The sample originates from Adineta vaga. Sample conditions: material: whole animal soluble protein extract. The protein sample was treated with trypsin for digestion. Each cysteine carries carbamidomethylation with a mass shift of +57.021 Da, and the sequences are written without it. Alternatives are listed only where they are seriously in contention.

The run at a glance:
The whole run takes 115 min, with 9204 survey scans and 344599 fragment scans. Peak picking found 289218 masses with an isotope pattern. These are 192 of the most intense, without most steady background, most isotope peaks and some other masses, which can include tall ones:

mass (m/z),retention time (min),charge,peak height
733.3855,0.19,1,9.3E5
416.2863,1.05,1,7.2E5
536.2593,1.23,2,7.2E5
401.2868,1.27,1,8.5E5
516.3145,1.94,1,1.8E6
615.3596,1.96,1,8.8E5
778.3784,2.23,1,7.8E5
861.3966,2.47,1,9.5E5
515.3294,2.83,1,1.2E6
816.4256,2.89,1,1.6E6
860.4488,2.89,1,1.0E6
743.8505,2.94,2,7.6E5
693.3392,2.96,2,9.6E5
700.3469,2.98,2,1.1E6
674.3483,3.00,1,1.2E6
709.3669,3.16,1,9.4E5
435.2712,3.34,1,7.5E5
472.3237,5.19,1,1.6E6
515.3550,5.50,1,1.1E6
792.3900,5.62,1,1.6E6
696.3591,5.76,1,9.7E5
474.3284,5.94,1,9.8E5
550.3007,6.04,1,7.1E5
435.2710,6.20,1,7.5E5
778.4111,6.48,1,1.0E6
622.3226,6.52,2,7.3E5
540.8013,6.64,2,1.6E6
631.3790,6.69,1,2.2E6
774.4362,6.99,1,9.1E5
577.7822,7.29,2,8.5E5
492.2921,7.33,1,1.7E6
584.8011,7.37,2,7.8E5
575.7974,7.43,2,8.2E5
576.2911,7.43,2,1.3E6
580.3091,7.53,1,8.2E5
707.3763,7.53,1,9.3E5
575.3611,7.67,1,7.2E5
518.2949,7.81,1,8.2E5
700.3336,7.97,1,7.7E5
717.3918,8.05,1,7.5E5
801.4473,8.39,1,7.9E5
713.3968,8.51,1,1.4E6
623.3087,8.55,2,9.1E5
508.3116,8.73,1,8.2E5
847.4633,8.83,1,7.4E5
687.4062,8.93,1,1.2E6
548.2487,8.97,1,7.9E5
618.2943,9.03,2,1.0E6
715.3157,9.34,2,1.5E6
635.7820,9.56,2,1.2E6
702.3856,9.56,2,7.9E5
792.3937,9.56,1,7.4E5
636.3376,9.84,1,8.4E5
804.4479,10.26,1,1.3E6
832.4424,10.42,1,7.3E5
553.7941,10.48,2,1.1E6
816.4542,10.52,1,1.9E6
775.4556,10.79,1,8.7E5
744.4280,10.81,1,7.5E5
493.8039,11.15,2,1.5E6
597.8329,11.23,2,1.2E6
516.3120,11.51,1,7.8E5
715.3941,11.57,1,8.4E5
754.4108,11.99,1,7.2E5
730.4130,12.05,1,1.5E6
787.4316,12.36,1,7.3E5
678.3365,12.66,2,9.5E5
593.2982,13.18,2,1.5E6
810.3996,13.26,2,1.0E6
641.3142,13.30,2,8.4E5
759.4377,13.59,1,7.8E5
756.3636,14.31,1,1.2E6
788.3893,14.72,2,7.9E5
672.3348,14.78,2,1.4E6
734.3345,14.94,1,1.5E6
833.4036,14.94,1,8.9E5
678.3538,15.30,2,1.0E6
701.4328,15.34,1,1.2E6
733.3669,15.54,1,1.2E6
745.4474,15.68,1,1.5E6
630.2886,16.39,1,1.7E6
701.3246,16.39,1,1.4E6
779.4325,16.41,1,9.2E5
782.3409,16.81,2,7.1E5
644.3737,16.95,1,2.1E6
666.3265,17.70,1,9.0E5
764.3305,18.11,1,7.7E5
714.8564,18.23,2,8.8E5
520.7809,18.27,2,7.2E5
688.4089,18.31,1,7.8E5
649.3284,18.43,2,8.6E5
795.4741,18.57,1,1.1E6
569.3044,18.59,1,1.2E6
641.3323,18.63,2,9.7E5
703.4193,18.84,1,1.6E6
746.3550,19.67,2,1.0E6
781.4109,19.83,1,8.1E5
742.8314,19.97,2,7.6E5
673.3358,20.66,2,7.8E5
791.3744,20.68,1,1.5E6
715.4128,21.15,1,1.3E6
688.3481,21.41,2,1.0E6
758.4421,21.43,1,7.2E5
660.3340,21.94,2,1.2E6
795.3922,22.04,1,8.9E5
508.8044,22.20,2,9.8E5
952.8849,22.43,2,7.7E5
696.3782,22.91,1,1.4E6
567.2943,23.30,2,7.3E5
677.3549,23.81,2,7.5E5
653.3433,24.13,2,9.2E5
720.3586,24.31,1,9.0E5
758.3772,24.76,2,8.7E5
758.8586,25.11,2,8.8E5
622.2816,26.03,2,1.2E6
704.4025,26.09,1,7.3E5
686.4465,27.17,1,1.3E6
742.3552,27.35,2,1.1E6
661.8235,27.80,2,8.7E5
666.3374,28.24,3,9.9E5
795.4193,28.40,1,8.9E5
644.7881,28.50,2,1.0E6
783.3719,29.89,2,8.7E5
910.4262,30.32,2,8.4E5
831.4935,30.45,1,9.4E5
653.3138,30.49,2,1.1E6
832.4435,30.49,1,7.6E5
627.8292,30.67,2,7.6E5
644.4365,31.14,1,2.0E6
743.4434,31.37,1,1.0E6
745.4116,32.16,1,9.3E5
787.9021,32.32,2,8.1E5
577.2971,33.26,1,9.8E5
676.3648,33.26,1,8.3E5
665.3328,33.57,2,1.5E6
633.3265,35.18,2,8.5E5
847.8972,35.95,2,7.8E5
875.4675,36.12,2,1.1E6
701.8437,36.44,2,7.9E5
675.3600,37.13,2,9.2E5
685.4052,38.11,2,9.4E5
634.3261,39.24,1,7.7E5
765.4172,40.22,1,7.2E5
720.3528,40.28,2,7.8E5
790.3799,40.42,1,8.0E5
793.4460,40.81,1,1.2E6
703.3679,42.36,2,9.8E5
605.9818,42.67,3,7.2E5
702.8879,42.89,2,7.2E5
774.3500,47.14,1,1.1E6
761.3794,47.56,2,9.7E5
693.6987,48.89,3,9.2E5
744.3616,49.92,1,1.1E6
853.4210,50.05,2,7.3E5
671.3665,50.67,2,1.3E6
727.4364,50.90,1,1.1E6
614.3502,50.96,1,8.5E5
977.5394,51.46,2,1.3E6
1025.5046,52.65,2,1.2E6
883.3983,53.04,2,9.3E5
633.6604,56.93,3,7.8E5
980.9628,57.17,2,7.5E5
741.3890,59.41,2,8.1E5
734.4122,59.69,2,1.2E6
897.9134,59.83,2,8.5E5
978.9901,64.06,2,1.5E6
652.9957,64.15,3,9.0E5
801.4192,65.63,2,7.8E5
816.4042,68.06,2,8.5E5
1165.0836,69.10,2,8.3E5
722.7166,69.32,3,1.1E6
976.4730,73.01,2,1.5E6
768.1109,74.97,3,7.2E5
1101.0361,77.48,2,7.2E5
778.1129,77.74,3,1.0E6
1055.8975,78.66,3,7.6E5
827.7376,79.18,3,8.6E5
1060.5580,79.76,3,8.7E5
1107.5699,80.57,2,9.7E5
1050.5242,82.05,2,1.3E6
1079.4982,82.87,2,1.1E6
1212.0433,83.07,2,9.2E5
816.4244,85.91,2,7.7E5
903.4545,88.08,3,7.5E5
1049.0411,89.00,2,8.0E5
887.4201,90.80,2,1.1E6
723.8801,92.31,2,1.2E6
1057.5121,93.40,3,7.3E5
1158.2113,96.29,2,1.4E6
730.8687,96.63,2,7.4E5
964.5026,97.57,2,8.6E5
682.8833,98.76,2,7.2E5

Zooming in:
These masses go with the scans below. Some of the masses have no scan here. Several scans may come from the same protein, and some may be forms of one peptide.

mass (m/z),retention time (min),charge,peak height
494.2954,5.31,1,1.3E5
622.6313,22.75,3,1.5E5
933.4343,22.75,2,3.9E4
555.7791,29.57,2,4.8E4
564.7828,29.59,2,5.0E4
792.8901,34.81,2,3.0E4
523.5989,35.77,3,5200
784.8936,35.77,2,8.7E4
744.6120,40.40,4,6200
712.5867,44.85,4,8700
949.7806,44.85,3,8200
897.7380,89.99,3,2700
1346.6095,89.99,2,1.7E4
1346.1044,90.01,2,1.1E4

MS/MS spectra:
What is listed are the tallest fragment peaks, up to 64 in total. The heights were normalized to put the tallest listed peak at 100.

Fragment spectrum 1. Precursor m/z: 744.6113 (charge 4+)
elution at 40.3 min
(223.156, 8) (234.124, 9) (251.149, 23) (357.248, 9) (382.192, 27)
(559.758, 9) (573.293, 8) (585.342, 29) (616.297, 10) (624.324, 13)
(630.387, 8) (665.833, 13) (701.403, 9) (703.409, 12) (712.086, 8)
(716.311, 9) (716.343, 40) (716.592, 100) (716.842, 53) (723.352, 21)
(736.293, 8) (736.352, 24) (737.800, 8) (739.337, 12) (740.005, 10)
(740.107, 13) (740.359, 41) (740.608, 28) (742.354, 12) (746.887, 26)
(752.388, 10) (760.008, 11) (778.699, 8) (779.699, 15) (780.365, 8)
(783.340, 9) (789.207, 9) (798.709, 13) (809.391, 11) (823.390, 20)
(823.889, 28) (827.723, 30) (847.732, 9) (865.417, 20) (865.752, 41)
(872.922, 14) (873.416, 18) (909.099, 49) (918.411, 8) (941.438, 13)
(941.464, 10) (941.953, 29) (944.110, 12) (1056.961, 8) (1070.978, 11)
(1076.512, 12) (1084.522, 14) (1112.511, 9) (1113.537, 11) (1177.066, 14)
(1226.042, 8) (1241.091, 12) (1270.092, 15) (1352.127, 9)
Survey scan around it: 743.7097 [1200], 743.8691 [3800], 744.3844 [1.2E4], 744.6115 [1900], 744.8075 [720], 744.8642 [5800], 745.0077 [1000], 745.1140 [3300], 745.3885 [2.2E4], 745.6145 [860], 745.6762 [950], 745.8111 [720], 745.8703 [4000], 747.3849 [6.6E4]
First choice: LHMLEQGPSTHVSCNREEGLDFYKK
Confidence: 0.90
Not ruled out: -
Protein: a variant or close relative of Pyruvate dehydrogenase E1 component subunit alpha (IZO911_LOCUS34136, A0A819K1J5, Adineta steineri)
What each peak is:
223.156 a2
234.124 y5 3+
251.149 b2
382.192 b3
585.342 y4
616.297 b11 2+
624.324 b5
665.833 b12 2+
716.343 y24 4+
716.592 y24 4+ 13C
716.842 y24 4+ 13C2
740.107 parent-H2O 4+
740.359 parent-NH3 4+
740.608 parent-NH3 4+ 13C
752.388 b6
780.365 b14-H2O 2+
809.391 b7
823.390 y13 2+
823.889 y13 2+ 13C
827.723 y21 3+
865.417 y22 3+
865.752 y22 3+ 13C
872.922 y14 2+
873.416 y14 2+ 13C
909.099 y23 3+
941.438 y15 2+
1076.512 b10-H2O
1112.511 y19 2+
1241.091 y21 2+

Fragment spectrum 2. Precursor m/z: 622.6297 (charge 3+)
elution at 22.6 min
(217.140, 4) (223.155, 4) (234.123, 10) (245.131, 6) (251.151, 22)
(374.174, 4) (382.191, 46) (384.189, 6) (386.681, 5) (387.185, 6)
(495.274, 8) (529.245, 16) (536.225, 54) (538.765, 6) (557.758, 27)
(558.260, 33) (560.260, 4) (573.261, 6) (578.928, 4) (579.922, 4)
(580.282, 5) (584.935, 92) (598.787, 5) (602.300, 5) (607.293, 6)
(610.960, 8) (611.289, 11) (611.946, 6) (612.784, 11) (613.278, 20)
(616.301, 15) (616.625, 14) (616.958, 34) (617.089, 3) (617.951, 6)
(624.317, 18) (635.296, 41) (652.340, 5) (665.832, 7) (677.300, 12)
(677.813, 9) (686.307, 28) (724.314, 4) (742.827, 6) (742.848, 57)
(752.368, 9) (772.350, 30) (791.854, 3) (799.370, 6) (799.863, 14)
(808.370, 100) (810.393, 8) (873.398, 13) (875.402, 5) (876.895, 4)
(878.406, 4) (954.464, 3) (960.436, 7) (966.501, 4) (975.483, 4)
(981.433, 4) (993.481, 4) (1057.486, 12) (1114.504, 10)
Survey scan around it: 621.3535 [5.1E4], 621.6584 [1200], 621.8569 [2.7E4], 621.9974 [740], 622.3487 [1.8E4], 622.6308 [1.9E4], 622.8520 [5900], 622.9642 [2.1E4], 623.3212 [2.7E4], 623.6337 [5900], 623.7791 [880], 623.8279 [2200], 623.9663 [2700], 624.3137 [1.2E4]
Against scan 1, the neutral mass is about 1109.55 Da lighter. Shared peaks include that scan's b2, b3, b5, b11 2+ and b12 2+. Shifted by that mass, divided by the ion's charge: that scan's y21 2+ to 686.307 (y12 2+ here).
First choice: LHMLEQGPSTHVSCNR
Confidence: 0.99
Not ruled out: -
Protein: Pyruvate dehydrogenase E1 component subunit alpha (IZO911_LOCUS34136, A0A819K1J5, Adineta steineri)
What each peak is:
223.155 a2
245.131 internal ML
251.151 b2
374.174 internal MLE
382.191 b3
386.681 y6 2+
495.274 b4
529.245 y9 2+
536.225 y4
538.765 b10-H2O 2+
557.758 y10 2+
558.260 y10 2+ 13C
584.935 y15 3+
607.293 b11-H2O 2+
612.784 y11-H2O 2+
613.278 y11-NH3 2+
616.301 b11 2+
616.625 parent-H2O 3+
616.958 parent-NH3 3+
624.317 b5
635.296 y5
665.832 b12 2+
677.300 y12-H2O 2+
686.307 y12 2+
742.848 y13 2+
752.368 b6
772.350 y6
799.370 y14-H2O 2+
799.863 y14-NH3 2+
808.370 y14 2+
873.398 y7
876.895 y15 2+
960.436 y8
993.481 b9
1057.486 y9
1114.504 y10

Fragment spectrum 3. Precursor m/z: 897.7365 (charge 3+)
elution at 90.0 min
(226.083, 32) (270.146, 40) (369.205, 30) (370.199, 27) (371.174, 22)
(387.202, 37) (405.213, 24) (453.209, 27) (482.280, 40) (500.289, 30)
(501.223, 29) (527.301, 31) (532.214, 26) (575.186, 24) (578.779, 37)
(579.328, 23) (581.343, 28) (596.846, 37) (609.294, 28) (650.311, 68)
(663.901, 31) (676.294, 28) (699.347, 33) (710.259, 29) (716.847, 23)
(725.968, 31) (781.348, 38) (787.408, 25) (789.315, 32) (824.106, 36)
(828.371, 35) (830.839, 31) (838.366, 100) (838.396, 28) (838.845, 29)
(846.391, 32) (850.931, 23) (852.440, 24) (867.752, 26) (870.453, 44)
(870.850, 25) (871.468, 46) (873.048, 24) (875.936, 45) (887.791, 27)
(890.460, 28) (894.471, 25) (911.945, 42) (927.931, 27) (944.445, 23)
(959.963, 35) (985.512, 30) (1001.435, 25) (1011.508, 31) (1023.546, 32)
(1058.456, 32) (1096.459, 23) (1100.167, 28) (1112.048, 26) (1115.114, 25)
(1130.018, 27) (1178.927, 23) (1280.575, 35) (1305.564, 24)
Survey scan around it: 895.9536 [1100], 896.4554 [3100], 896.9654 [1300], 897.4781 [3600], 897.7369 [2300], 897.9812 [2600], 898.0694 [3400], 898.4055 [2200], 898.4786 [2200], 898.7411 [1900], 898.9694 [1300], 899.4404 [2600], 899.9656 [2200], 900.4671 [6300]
First choice: LWSLPCIFVCENNGYGMGTSTQ[Deamidated]R
Confidence: 0.85
Not ruled out: -
Protein: a variant or close relative of Pyruvate dehydrogenase E1 component subunit alpha (IZO911_LOCUS34136, A0A819K1J5, Adineta steineri)
What each peak is:
371.174 internal LPC
387.202 b3
405.213 y3
482.280 b4-H2O
500.289 b4
501.223 y9 2+
579.328 b5-H2O
650.311 y6
781.348 y7
838.366 y8
852.440 b7-H2O
870.453 b7
1001.435 y9
1058.456 y10
1096.459 y19 2+
1280.575 y22-H2O 2+

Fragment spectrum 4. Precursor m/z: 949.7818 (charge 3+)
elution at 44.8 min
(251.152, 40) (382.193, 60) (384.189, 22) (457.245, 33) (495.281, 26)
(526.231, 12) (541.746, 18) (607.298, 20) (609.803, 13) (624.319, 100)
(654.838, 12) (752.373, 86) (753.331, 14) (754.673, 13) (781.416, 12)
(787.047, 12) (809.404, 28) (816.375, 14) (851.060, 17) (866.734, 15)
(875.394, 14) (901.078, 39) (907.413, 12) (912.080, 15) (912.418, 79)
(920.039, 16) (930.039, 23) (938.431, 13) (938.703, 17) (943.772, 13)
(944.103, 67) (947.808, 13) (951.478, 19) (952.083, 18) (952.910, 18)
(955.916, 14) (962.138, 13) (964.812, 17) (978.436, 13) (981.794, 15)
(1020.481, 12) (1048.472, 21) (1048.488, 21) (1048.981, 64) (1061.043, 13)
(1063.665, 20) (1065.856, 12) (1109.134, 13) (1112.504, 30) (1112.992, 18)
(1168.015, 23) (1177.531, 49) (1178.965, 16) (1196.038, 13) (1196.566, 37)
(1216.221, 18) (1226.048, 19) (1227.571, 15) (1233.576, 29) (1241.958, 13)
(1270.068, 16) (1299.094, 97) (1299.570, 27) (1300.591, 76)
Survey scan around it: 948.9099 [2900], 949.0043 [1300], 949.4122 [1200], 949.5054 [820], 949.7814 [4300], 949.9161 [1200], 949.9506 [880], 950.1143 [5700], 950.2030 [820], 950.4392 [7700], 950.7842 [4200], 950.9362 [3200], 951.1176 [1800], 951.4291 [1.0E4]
Compared with scan 1, the neutral mass is about 128.09 Da lighter. The peaks in common include that scan's b2, b3, b5, b6 and b7. Shifted by that mass, divided by the ion's charge: that scan's y4 to 457.245 (y3 here), y19 2+ to 1048.472 (y18 2+ here).
First choice: LHMLEQGPSTHVSCNREEGLDFYK
Confidence: 0.90
Not ruled out: -
Protein: a variant or close relative of Pyruvate dehydrogenase E1 component subunit alpha (IZO911_LOCUS34136, A0A819K1J5, Adineta steineri)
What each peak is:
251.152 b2
382.193 b3
457.245 y3
495.281 b4
607.298 b11-H2O 2+
624.319 b5
752.373 b6
809.404 b7
912.080 y23 3+
943.772 parent-H2O 3+
944.103 parent-NH3 3+
1048.472 y18 2+
1112.504 y19 2+
1168.015 y20-H2O 2+
1196.038 b21 2+
1233.576 y21 2+
1299.094 y22 2+

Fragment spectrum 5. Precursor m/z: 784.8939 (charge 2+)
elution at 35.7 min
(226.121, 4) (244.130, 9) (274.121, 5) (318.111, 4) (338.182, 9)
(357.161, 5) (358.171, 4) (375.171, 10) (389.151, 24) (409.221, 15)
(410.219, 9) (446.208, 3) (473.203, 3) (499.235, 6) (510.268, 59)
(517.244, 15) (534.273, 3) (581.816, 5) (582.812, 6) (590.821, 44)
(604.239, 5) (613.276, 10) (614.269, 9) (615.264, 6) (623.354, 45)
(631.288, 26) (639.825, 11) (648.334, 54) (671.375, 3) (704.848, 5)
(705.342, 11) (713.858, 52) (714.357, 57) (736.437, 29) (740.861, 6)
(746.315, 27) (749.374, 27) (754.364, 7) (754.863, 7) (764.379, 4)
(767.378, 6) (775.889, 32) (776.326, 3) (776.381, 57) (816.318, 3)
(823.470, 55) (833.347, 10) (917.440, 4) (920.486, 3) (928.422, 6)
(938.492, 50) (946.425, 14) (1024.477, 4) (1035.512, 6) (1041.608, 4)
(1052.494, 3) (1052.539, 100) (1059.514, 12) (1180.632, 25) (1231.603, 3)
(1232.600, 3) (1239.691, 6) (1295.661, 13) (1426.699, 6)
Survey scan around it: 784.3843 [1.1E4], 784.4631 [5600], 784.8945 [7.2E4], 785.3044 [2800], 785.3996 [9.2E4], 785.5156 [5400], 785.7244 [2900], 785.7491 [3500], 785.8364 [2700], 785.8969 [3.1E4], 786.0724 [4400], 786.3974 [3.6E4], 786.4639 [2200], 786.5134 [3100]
First choice: AAMDKNDSLITAYR
Confidence: 0.99
Not ruled out: -
Protein: a variant or close relative of Pyruvate dehydrogenase E1 component subunit alpha (IZO911_LOCUS34136, A0A819K1J5, Adineta steineri)
What each peak is:
244.130 internal DK
274.121 b3
318.111 internal AMD
338.182 y2
358.171 internal DKN
375.171 internal MDK
389.151 b4
409.221 y3
446.208 internal AMDK
473.203 internal DKND
499.235 b5-H2O
510.268 y4
517.244 b5
581.816 y10-H2O 2+
590.821 y10 2+
613.276 b6-H2O
623.354 y5
631.288 b6
639.825 y11-NH3 2+
648.334 y11 2+
704.848 y12-H2O 2+
705.342 y12-NH3 2+
713.858 y12 2+
714.357 y12 2+ 13C
736.437 y6
740.861 y13-NH3 2+
746.315 b7
749.374 y13 2+
775.889 parent-H2O 2+
776.381 parent-NH3 2+
816.318 b8-NH3
823.470 y7
833.347 b8
920.486 y8-H2O
928.422 b9-H2O
938.492 y8
946.425 b9
1035.512 y9-NH3
1052.539 y9
1059.514 b10
1180.632 y10
1231.603 b12
1232.600 b12 13C
1295.661 y11
1426.699 y12

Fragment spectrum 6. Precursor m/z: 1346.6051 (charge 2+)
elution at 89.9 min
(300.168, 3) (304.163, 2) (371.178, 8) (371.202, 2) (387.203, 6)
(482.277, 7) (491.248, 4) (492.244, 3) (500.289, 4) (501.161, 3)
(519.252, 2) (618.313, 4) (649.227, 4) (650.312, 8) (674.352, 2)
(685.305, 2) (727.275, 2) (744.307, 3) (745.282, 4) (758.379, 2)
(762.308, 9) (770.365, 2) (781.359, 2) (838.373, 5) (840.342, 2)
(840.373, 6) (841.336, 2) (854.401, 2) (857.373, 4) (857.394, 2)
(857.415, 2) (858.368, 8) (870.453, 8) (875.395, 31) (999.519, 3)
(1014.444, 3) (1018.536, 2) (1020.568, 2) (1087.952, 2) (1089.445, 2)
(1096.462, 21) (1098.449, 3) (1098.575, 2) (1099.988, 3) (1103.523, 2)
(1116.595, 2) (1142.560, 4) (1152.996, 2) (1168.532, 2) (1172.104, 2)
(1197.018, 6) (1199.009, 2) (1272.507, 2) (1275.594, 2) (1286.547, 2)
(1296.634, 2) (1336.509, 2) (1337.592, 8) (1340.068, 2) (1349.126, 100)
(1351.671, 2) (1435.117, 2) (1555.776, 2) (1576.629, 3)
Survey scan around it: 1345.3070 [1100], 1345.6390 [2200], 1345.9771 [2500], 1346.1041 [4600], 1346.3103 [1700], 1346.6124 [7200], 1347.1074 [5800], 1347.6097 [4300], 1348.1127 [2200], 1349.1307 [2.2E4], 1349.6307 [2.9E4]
First choice: LWSLPCIFVCENNGYGMGTSTQ[Deamidated]R isolated at M+1
Confidence: 0.70
Not ruled out: -
Protein: a variant or close relative of Pyruvate dehydrogenase E1 component subunit alpha (IZO911_LOCUS34136, A0A819K1J5, Adineta steineri), if the peptide is right
What each peak is:
300.168 b2
304.163 y2
371.178 internal LPC
387.203 b3
482.277 b4-H2O
492.244 y4
500.289 b4
650.312 y6
781.359 y7
838.373 y8
870.453 b7
999.519 b8-H2O
1087.952 y19-NH3 2+
1096.462 y19 2+
1098.575 b9-H2O
1116.595 b9
1152.996 y20 2+
1286.547 y12
1337.592 parent-NH3 2+

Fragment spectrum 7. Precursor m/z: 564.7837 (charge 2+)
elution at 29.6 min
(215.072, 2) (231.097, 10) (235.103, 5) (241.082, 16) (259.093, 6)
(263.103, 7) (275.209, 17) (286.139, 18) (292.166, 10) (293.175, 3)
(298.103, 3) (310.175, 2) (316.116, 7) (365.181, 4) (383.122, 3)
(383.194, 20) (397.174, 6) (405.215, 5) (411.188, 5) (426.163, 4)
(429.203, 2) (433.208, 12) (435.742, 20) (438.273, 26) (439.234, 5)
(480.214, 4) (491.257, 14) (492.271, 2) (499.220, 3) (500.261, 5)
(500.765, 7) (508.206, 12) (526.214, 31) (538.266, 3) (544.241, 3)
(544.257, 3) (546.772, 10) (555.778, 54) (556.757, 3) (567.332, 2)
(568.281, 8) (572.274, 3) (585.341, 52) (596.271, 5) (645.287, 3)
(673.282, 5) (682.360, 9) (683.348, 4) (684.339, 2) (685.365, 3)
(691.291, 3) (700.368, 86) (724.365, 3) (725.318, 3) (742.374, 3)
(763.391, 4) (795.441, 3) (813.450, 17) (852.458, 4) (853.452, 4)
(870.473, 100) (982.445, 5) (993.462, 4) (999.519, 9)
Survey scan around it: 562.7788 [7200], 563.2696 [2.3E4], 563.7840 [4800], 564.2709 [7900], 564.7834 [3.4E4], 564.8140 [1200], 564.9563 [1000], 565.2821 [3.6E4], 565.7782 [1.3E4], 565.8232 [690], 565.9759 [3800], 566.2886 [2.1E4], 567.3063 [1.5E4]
First choice: EEGLDFYKK
Confidence: 0.99
Not ruled out: -
Protein: a variant or close relative of Pyruvate dehydrogenase E1 component subunit alpha (IZO911_LOCUS34136, A0A819K1J5, Adineta steineri)
What each peak is:
231.097 a2
241.082 b2-H2O
259.093 b2
263.103 internal DF
275.209 y2
286.139 internal GLD
292.166 internal YK
293.175 y4 2+
298.103 b3-H2O
316.116 b3
411.188 b4-H2O
429.203 b4
433.208 internal GLDF
435.742 y7 2+
438.273 y3
439.234 internal FYK
491.257 y8-H2O 2+
500.261 y8 2+
526.214 b5-H2O
555.778 parent-H2O 2+
567.332 y4-H2O
585.341 y4
673.282 b6-H2O
682.360 y5-H2O
683.348 y5-NH3
691.291 b6
700.368 y5
795.441 y6-H2O
813.450 y6
852.458 y7-H2O
853.452 y7-NH3
870.473 y7
982.445 b8
999.519 y8

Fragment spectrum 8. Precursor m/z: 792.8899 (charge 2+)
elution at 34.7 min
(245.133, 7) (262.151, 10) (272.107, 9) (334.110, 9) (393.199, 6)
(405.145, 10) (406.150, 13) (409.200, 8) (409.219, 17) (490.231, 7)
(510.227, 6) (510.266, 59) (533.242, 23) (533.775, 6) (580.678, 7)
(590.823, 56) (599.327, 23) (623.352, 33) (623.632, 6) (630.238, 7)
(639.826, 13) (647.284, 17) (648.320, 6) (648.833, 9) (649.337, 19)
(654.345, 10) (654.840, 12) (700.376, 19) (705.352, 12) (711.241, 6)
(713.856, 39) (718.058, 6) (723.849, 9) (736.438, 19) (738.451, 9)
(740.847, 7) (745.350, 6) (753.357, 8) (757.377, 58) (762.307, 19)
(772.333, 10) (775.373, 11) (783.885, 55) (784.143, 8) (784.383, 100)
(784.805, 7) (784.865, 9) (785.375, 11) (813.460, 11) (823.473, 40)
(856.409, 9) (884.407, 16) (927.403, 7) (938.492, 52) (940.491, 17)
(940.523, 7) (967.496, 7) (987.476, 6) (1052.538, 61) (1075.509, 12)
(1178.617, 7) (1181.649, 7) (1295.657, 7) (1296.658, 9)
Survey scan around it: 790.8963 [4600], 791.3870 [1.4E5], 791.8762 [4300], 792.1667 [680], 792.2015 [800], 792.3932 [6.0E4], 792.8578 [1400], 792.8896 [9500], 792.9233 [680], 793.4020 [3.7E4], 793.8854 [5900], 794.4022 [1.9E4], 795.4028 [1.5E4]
Against scan 5, the neutral mass is about 15.99 Da heavier. Shared peaks include that scan's y4, y5, y6, y7, y8, y9, y10 2+ and y11. Moved by the same mass: scan 5's b4 to 405.145, b5 to 533.242, b6 to 647.284, b7 to 762.307, b10 to 1075.509.
First choice: AAM[Oxidation]DKNDSLITAYR
Confidence: 0.99
Not ruled out: -
Protein: a variant or close relative of Pyruvate dehydrogenase E1 component subunit alpha (IZO911_LOCUS34136, A0A819K1J5, Adineta steineri)
What each peak is:
272.107 b3-H2O
334.110 internal AM[Oxidation]D
405.145 b4
409.219 y3
510.266 y4
533.242 b5
590.823 y10 2+
623.352 y5
639.826 y11-NH3 2+
647.284 b6
736.438 y6
757.377 y13 2+
762.307 b7
783.885 parent-H2O 2+
784.383 parent-NH3 2+
823.473 y7
938.492 y8
1052.538 y9
1075.509 b10
1295.657 y11
1296.658 y11 13C

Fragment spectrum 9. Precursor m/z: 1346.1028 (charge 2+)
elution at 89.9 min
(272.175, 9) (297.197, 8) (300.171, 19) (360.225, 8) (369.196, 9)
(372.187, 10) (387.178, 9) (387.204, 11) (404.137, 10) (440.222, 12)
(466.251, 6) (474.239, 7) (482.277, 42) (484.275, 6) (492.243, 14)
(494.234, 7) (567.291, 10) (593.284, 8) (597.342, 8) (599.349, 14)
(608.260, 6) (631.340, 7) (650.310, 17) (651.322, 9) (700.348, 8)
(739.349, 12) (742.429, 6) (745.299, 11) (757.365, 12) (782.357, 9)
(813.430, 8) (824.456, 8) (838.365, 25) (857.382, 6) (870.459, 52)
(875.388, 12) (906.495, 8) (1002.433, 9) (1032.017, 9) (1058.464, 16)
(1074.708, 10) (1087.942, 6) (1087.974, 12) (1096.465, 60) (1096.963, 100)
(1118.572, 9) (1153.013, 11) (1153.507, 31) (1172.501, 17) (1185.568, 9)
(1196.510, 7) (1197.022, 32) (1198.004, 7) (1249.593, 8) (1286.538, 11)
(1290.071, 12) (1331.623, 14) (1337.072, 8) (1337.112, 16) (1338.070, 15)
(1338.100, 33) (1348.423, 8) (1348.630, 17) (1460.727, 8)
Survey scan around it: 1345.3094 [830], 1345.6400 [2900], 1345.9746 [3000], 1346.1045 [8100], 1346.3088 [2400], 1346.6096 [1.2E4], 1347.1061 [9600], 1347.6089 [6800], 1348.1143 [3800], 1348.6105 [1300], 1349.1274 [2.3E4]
The same neutral mass as scan 3, in a different charge state and at about the same time. Recurring here: that scan's b3, b7, y6, y8, y10 and y19 2+.
First choice: LWSLPCIFVCENNGYGMGTSTQ[Deamidated]R
Confidence: 0.95
Not ruled out: -
Protein: a variant or close relative of Pyruvate dehydrogenase E1 component subunit alpha (IZO911_LOCUS34136, A0A819K1J5, Adineta steineri)
What each peak is:
272.175 a2
300.171 b2
369.196 b3-H2O
387.204 b3
474.239 y4-H2O
482.277 b4-H2O
492.243 y4
593.284 y5
597.342 b5
650.310 y6
739.349 b6-H2O
757.365 b6
838.365 y8
870.459 b7
1058.464 y10
1087.942 y19-NH3 2+
1096.465 y19 2+
1096.963 y19 2+ 13C
1153.013 y20 2+
1172.501 y11
1196.510 y21 2+
1286.538 y12
1337.112 parent-H2O 2+

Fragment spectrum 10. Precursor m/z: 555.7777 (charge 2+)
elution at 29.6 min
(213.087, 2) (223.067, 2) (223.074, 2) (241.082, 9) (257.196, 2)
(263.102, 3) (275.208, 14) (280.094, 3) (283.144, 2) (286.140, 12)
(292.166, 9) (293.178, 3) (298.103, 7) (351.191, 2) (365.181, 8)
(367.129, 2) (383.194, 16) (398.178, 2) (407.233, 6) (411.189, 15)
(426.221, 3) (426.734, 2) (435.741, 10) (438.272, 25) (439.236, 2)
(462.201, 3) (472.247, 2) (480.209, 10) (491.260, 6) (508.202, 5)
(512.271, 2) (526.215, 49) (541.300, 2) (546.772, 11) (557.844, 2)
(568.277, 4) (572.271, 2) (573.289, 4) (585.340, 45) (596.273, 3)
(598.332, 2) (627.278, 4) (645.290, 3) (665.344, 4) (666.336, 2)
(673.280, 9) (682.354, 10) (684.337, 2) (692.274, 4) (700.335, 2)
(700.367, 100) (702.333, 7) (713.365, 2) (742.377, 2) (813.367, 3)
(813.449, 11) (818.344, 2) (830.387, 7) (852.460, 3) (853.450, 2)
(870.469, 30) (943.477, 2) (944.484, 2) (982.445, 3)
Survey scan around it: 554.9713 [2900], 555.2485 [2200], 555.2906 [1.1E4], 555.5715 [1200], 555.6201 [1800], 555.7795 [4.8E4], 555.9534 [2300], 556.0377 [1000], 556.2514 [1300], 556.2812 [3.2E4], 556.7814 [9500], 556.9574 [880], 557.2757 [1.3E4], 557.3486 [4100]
Against scan 7, the neutral mass is about 18.01 Da lighter. The peaks in common include scan 7's y2, y3, y4, y4 2+, y5, y6, y7 and y7 2+. Moved by the same mass: scan 7's b2 to 241.082, b3 to 298.103, b4 to 411.189, b6 to 673.280.
First choice: [Glu->pyro-Glu]-EEGLDFYKK
Confidence: 0.70
Not ruled out: -
Protein: a variant or close relative of Pyruvate dehydrogenase E1 component subunit alpha (IZO911_LOCUS34136, A0A819K1J5, Adineta steineri), if the peptide is right
What each peak is:
213.087 a2
223.074 b2-H2O
241.082 b2
257.196 y2-H2O
263.102 internal DF
275.208 y2
280.094 b3-H2O
286.140 internal GLD
292.166 internal YK
293.178 y4 2+
298.103 b3
383.194 a4
407.233 y6 2+
411.189 b4
426.734 y7-H2O 2+
435.741 y7 2+
438.272 y3
439.236 internal FYK
491.260 y8-H2O 2+
508.202 b5-H2O
526.215 b5
546.772 parent-H2O 2+
585.340 y4
645.290 a6
673.280 b6
682.354 y5-H2O
700.367 y5
813.449 y6
818.344 b7-H2O
852.460 y7-H2O
853.450 y7-NH3
870.469 y7

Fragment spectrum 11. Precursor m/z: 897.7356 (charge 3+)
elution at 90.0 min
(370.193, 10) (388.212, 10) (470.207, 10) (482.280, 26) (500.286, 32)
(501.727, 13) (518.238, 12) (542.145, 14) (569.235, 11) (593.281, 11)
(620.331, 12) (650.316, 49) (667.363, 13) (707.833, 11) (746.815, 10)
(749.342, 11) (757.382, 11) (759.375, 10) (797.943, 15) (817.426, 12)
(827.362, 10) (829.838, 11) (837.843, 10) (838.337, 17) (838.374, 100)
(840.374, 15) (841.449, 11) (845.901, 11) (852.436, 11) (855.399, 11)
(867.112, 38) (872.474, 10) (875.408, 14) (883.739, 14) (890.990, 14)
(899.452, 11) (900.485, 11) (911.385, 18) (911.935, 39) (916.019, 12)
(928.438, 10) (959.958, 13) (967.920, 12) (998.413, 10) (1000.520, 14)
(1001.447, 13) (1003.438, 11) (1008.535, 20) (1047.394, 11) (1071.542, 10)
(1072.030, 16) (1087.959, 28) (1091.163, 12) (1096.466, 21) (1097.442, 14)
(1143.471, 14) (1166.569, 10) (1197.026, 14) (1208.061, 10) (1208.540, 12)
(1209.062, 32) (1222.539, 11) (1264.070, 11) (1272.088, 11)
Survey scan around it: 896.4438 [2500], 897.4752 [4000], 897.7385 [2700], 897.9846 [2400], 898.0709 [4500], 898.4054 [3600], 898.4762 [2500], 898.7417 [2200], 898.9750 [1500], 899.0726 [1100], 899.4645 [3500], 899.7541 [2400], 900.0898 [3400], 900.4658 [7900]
Same precursor as scan 3 and at about the same time. The peaks in common include scan 3's b4, y6, y8, y9 and y19 2+.
First choice: LWSLPCIFVCENNGYGMGTSTQ[Deamidated]R
Confidence: 0.85
Not ruled out: -
Protein: a variant or close relative of Pyruvate dehydrogenase E1 component subunit alpha (IZO911_LOCUS34136, A0A819K1J5, Adineta steineri)
What each peak is:
482.280 b4-H2O
500.286 b4
593.281 y5
650.316 y6
757.382 b6
837.843 y15 2+
838.337 y15 2+ 13C
838.374 y8
852.436 b7-H2O
911.385 y16 2+
967.920 y17 2+
1001.447 y9
1087.959 y19-NH3 2+
1096.466 y19 2+

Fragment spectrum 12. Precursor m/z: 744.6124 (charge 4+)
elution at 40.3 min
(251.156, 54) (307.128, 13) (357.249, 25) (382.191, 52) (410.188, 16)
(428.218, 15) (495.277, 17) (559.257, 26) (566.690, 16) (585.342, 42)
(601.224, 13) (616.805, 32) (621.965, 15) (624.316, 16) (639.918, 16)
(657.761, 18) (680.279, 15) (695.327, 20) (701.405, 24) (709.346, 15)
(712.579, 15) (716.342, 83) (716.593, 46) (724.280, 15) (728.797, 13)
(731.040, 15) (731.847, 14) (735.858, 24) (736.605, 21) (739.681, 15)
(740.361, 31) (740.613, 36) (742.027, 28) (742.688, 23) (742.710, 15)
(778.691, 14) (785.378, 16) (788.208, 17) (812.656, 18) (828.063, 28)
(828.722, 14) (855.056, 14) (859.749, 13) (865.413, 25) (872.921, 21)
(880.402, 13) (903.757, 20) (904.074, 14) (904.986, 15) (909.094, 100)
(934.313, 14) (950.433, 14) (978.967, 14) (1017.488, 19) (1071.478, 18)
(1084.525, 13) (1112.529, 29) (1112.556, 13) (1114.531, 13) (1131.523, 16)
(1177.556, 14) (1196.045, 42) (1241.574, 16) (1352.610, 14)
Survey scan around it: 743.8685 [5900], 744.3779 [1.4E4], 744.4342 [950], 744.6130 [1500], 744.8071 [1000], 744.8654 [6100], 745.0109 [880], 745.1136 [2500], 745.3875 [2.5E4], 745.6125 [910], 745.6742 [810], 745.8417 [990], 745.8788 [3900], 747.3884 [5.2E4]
The same precursor as scan 1 and at about the same time. The peaks in common include scan 1's b3, b5, y4, y14 2+, y19 2+, y22 3+, y23 3+ and y24 4+.
First choice: LHMLEQGPSTHVSCNREEGLDFYKK
Confidence: 0.90
Not ruled out: -
Protein: a variant or close relative of Pyruvate dehydrogenase E1 component subunit alpha (IZO911_LOCUS34136, A0A819K1J5, Adineta steineri)
What each peak is:
382.191 b3
495.277 b4
585.342 y4
624.316 b5
709.346 b13 2+
716.342 y24 4+
716.593 y24 4+ 13C
740.361 parent-NH3 4+
740.613 parent-NH3 4+ 13C
742.027 y19 3+
865.413 y22 3+
872.921 y14 2+
909.094 y23 3+
1112.529 y19 2+
1196.045 b21 2+

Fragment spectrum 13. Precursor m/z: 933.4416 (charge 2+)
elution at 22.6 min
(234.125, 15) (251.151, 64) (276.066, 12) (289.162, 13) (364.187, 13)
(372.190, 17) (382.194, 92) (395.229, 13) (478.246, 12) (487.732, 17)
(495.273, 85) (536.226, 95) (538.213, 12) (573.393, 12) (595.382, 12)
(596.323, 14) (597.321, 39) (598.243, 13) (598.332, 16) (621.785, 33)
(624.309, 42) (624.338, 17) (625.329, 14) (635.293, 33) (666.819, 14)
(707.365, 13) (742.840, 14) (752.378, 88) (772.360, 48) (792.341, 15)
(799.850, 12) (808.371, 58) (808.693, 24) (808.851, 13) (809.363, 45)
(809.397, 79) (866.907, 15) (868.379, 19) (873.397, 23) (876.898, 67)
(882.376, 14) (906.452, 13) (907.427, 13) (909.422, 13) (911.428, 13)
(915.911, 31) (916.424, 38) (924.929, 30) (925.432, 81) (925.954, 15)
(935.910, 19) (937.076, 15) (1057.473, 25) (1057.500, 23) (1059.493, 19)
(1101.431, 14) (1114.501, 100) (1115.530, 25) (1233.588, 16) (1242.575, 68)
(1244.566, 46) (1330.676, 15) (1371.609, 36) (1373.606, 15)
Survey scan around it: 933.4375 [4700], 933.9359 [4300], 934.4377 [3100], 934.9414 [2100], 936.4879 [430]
Same neutral mass as scan 2, at another charge and at about the same time. Shared peaks include that scan's y5, y6, y7, y9, y10, y13 2+, y14 2+ and y15 2+.
First choice: LHMLEQGPSTHVSCNR
Confidence: 0.99
Not ruled out: -
Protein: Pyruvate dehydrogenase E1 component subunit alpha (IZO911_LOCUS34136, A0A819K1J5, Adineta steineri)
What each peak is:
251.151 b2
289.162 y2
382.194 b3
495.273 b4
536.226 y4
596.323 a5
621.785 y11 2+
624.309 b5
635.293 y5
742.840 y13 2+
752.378 b6
772.360 y6
799.850 y14-NH3 2+
808.371 y14 2+
809.397 b7
868.379 y15-NH3 2+
873.397 y7
876.898 y15 2+
906.452 b8
924.929 parent-NH3 2+
1057.473 y9
1114.501 y10
1242.575 y11
1330.676 b12
1371.609 y12

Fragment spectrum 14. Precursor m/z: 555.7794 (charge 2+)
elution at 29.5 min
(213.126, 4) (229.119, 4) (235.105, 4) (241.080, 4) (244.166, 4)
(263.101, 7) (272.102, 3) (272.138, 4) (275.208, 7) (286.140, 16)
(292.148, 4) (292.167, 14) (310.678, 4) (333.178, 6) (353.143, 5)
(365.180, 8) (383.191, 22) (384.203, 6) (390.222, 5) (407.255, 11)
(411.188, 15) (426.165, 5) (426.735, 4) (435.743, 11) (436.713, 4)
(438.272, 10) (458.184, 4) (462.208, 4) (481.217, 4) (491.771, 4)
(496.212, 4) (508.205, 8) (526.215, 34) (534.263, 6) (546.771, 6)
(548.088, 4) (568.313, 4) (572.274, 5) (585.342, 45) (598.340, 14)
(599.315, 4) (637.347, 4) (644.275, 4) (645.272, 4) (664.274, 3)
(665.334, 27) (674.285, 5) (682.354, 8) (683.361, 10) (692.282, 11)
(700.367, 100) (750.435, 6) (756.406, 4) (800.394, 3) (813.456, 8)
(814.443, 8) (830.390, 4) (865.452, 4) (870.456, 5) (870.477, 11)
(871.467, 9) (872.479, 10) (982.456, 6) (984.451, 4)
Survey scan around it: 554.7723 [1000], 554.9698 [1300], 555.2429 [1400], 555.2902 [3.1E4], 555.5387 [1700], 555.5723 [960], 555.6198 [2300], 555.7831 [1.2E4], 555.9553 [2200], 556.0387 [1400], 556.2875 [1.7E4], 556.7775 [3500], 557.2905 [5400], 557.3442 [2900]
Against scan 7, the neutral mass is about 18.01 Da lighter. The peaks in common include scan 7's y2, y3, y4, y5, y6, y7 and y7 2+. Shifted by that mass: scan 7's b2 to 241.080, b4 to 411.188.
First choice: [Glu->pyro-Glu]-EEGLDFYKK
Confidence: 0.75
Not ruled out: -
Protein: a variant or close relative of Pyruvate dehydrogenase E1 component subunit alpha (IZO911_LOCUS34136, A0A819K1J5, Adineta steineri), if the peptide is right
What each peak is:
229.119 internal LD
241.080 b2
263.101 internal DF
275.208 y2
286.140 internal GLD
292.167 internal YK
383.191 a4
411.188 b4
426.165 internal DFY
426.735 y7-H2O 2+
435.743 y7 2+
438.272 y3
508.205 b5-H2O
526.215 b5
546.771 parent-H2O 2+
568.313 y4-NH3
585.342 y4
682.354 y5-H2O
700.367 y5
813.456 y6
870.477 y7

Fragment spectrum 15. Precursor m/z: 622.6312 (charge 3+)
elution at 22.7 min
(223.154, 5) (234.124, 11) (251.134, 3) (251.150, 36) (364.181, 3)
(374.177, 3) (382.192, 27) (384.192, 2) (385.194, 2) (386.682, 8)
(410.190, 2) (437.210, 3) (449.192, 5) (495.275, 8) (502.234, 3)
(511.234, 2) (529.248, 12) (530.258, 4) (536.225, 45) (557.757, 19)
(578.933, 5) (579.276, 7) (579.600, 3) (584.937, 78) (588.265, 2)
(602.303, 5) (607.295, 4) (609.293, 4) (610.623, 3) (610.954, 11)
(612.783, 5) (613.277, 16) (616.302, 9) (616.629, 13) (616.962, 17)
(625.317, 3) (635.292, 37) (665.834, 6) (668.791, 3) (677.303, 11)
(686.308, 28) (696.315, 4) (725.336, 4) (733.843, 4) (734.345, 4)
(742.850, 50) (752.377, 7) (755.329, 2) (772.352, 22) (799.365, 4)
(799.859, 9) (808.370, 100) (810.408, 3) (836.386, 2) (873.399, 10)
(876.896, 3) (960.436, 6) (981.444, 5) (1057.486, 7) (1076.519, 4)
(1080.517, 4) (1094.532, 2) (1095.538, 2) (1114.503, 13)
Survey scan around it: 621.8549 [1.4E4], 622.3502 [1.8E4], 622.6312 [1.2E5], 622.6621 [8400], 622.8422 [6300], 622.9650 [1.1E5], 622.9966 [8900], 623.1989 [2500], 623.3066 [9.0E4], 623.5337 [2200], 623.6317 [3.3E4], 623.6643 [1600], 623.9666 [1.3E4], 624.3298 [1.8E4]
Same neutral mass as scan 13, at another charge and at about the same time. Recurring here: that scan's y5, y6, y7, y9, y10, y13 2+, y14 2+ and y15 2+.
First choice: LHMLEQGPSTHVSCNR
Confidence: 0.99
Not ruled out: -
Protein: Pyruvate dehydrogenase E1 component subunit alpha (IZO911_LOCUS34136, A0A819K1J5, Adineta steineri)
What each peak is:
223.154 a2
251.150 b2
364.181 b3-H2O
374.177 internal MLE
382.192 b3
386.682 y6 2+
449.192 y3
495.275 b4
502.234 internal MLEQ
511.234 internal HMLE
529.248 y9 2+
536.225 y4
557.757 y10 2+
584.937 y15 3+
607.295 b11-H2O 2+
612.783 y11-H2O 2+
613.277 y11-NH3 2+
616.302 b11 2+
616.629 parent-H2O 3+
616.962 parent-H2O 3+ 13C
635.292 y5
665.834 b12 2+
677.303 y12-H2O 2+
686.308 y12 2+
733.843 y13-H2O 2+
734.345 y13-H2O 2+ 13C
742.850 y13 2+
752.377 b6
755.329 y6-NH3
772.352 y6
799.365 y14-H2O 2+
799.859 y14-NH3 2+
808.370 y14 2+
873.399 y7
876.896 y15 2+
960.436 y8
1057.486 y9
1076.519 b10-H2O
1094.532 b10
1095.538 b10 13C
1114.503 y10

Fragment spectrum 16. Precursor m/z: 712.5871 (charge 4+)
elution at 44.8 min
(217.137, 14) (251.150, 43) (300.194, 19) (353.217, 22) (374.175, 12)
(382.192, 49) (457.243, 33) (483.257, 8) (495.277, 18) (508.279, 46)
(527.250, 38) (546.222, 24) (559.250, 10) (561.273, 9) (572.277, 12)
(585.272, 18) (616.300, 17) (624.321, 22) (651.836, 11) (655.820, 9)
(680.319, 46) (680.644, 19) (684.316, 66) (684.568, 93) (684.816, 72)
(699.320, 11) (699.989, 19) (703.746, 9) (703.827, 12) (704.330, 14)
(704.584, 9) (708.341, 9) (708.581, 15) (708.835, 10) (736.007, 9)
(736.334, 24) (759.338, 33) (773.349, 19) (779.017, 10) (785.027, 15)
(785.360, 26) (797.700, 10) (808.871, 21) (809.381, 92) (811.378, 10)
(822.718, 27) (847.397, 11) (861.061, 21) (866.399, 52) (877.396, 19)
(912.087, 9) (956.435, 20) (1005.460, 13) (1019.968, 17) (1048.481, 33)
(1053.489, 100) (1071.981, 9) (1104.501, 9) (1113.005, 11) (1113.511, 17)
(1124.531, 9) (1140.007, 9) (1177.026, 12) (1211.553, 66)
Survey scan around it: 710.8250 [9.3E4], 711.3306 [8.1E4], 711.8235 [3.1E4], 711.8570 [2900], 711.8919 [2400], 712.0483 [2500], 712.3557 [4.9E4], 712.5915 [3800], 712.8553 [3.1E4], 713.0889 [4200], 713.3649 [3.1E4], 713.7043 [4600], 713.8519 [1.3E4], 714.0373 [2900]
The same neutral mass as scan 4, in a different charge state and at about the same time. The peaks in common include scan 4's b2, b3, b4, b5, y3, y18 2+ and y23 3+.
First choice: LHMLEQGPSTHVSCNREEGLDFYK
Confidence: 0.99
Not ruled out: -
Protein: a variant or close relative of Pyruvate dehydrogenase E1 component subunit alpha (IZO911_LOCUS34136, A0A819K1J5, Adineta steineri)
What each peak is:
251.150 b2
374.175 internal MLE
382.192 b3
457.243 y3
495.277 b4
572.277 y4
585.272 y14 3+
616.300 b11 2+
624.321 b5
680.319 y17 3+
684.316 y23 4+
684.568 y23 4+ 13C
684.816 y23 4+ 13C2
699.320 y18 3+
708.341 parent-NH3 4+
759.338 y12 2+
785.027 y20 3+
785.360 y20 3+ 13C
797.700 b21 3+
808.871 y13 2+
822.718 y21 3+
866.399 y22 3+
877.396 y14 2+
912.087 y23 3+
1019.968 y17 2+
1048.481 y18 2+
1053.489 b18 2+
1177.026 y20 2+
Likely also present: IVSAPFEGDPTYK (2+), giving b3 300.194, y4 508.279, y8 956.435, y10 1124.531, y11 1211.553

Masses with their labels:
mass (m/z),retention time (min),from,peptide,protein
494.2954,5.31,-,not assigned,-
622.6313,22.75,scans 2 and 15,LHMLEQGPSTHVSCNR,Pyruvate dehydrogenase E1 component subunit alpha (A0A819K1J5)
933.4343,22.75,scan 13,LHMLEQGPSTHVSCNR,Pyruvate dehydrogenase E1 component subunit alpha (A0A819K1J5)
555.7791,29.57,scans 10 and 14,[Glu->pyro-Glu]-EEGLDFYKK (uncertain),"a variant or close relative of Pyruvate dehydrogenase E1 component subunit alpha (A0A819K1J5), if the peptide is right"
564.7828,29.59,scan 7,EEGLDFYKK,a variant or close relative of Pyruvate dehydrogenase E1 component subunit alpha (A0A819K1J5)
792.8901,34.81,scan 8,AAM[Oxidation]DKNDSLITAYR,a variant or close relative of Pyruvate dehydrogenase E1 component subunit alpha (A0A819K1J5)
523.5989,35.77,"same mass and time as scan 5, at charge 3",AAMDKNDSLITAYR,a variant or close relative of Pyruvate dehydrogenase E1 component subunit alpha (A0A819K1J5)
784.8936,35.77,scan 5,AAMDKNDSLITAYR,a variant or close relative of Pyruvate dehydrogenase E1 component subunit alpha (A0A819K1J5)
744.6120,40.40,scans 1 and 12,LHMLEQGPSTHVSCNREEGLDFYKK,a variant or close relative of Pyruvate dehydrogenase E1 component subunit alpha (A0A819K1J5)
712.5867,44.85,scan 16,LHMLEQGPSTHVSCNREEGLDFYK,a variant or close relative of Pyruvate dehydrogenase E1 component subunit alpha (A0A819K1J5)
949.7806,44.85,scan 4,LHMLEQGPSTHVSCNREEGLDFYK,a variant or close relative of Pyruvate dehydrogenase E1 component subunit alpha (A0A819K1J5)
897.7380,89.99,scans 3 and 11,LWSLPCIFVCENNGYGMGTSTQ[Deamidated]R,a variant or close relative of Pyruvate dehydrogenase E1 component subunit alpha (A0A819K1J5)
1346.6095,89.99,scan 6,LWSLPCIFVCENNGYGMGTSTQ[Deamidated]R isolated at M+1 (uncertain),"a variant or close relative of Pyruvate dehydrogenase E1 component subunit alpha (A0A819K1J5), if the peptide is right"
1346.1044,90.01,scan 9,LWSLPCIFVCENNGYGMGTSTQ[Deamidated]R,a variant or close relative of Pyruvate dehydrogenase E1 component subunit alpha (A0A819K1J5)

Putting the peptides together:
- Scans 1, 2, 3, 4, 5, 7, 8, 9, 11, 12, 13, 15 and 16: 6 peptides of Pyruvate dehydrogenase E1 component subunit alpha (IZO911_LOCUS34136, A0A819K1J5, Adineta steineri) or of its close relatives. Scans 6, 10 and 14 may belong here too.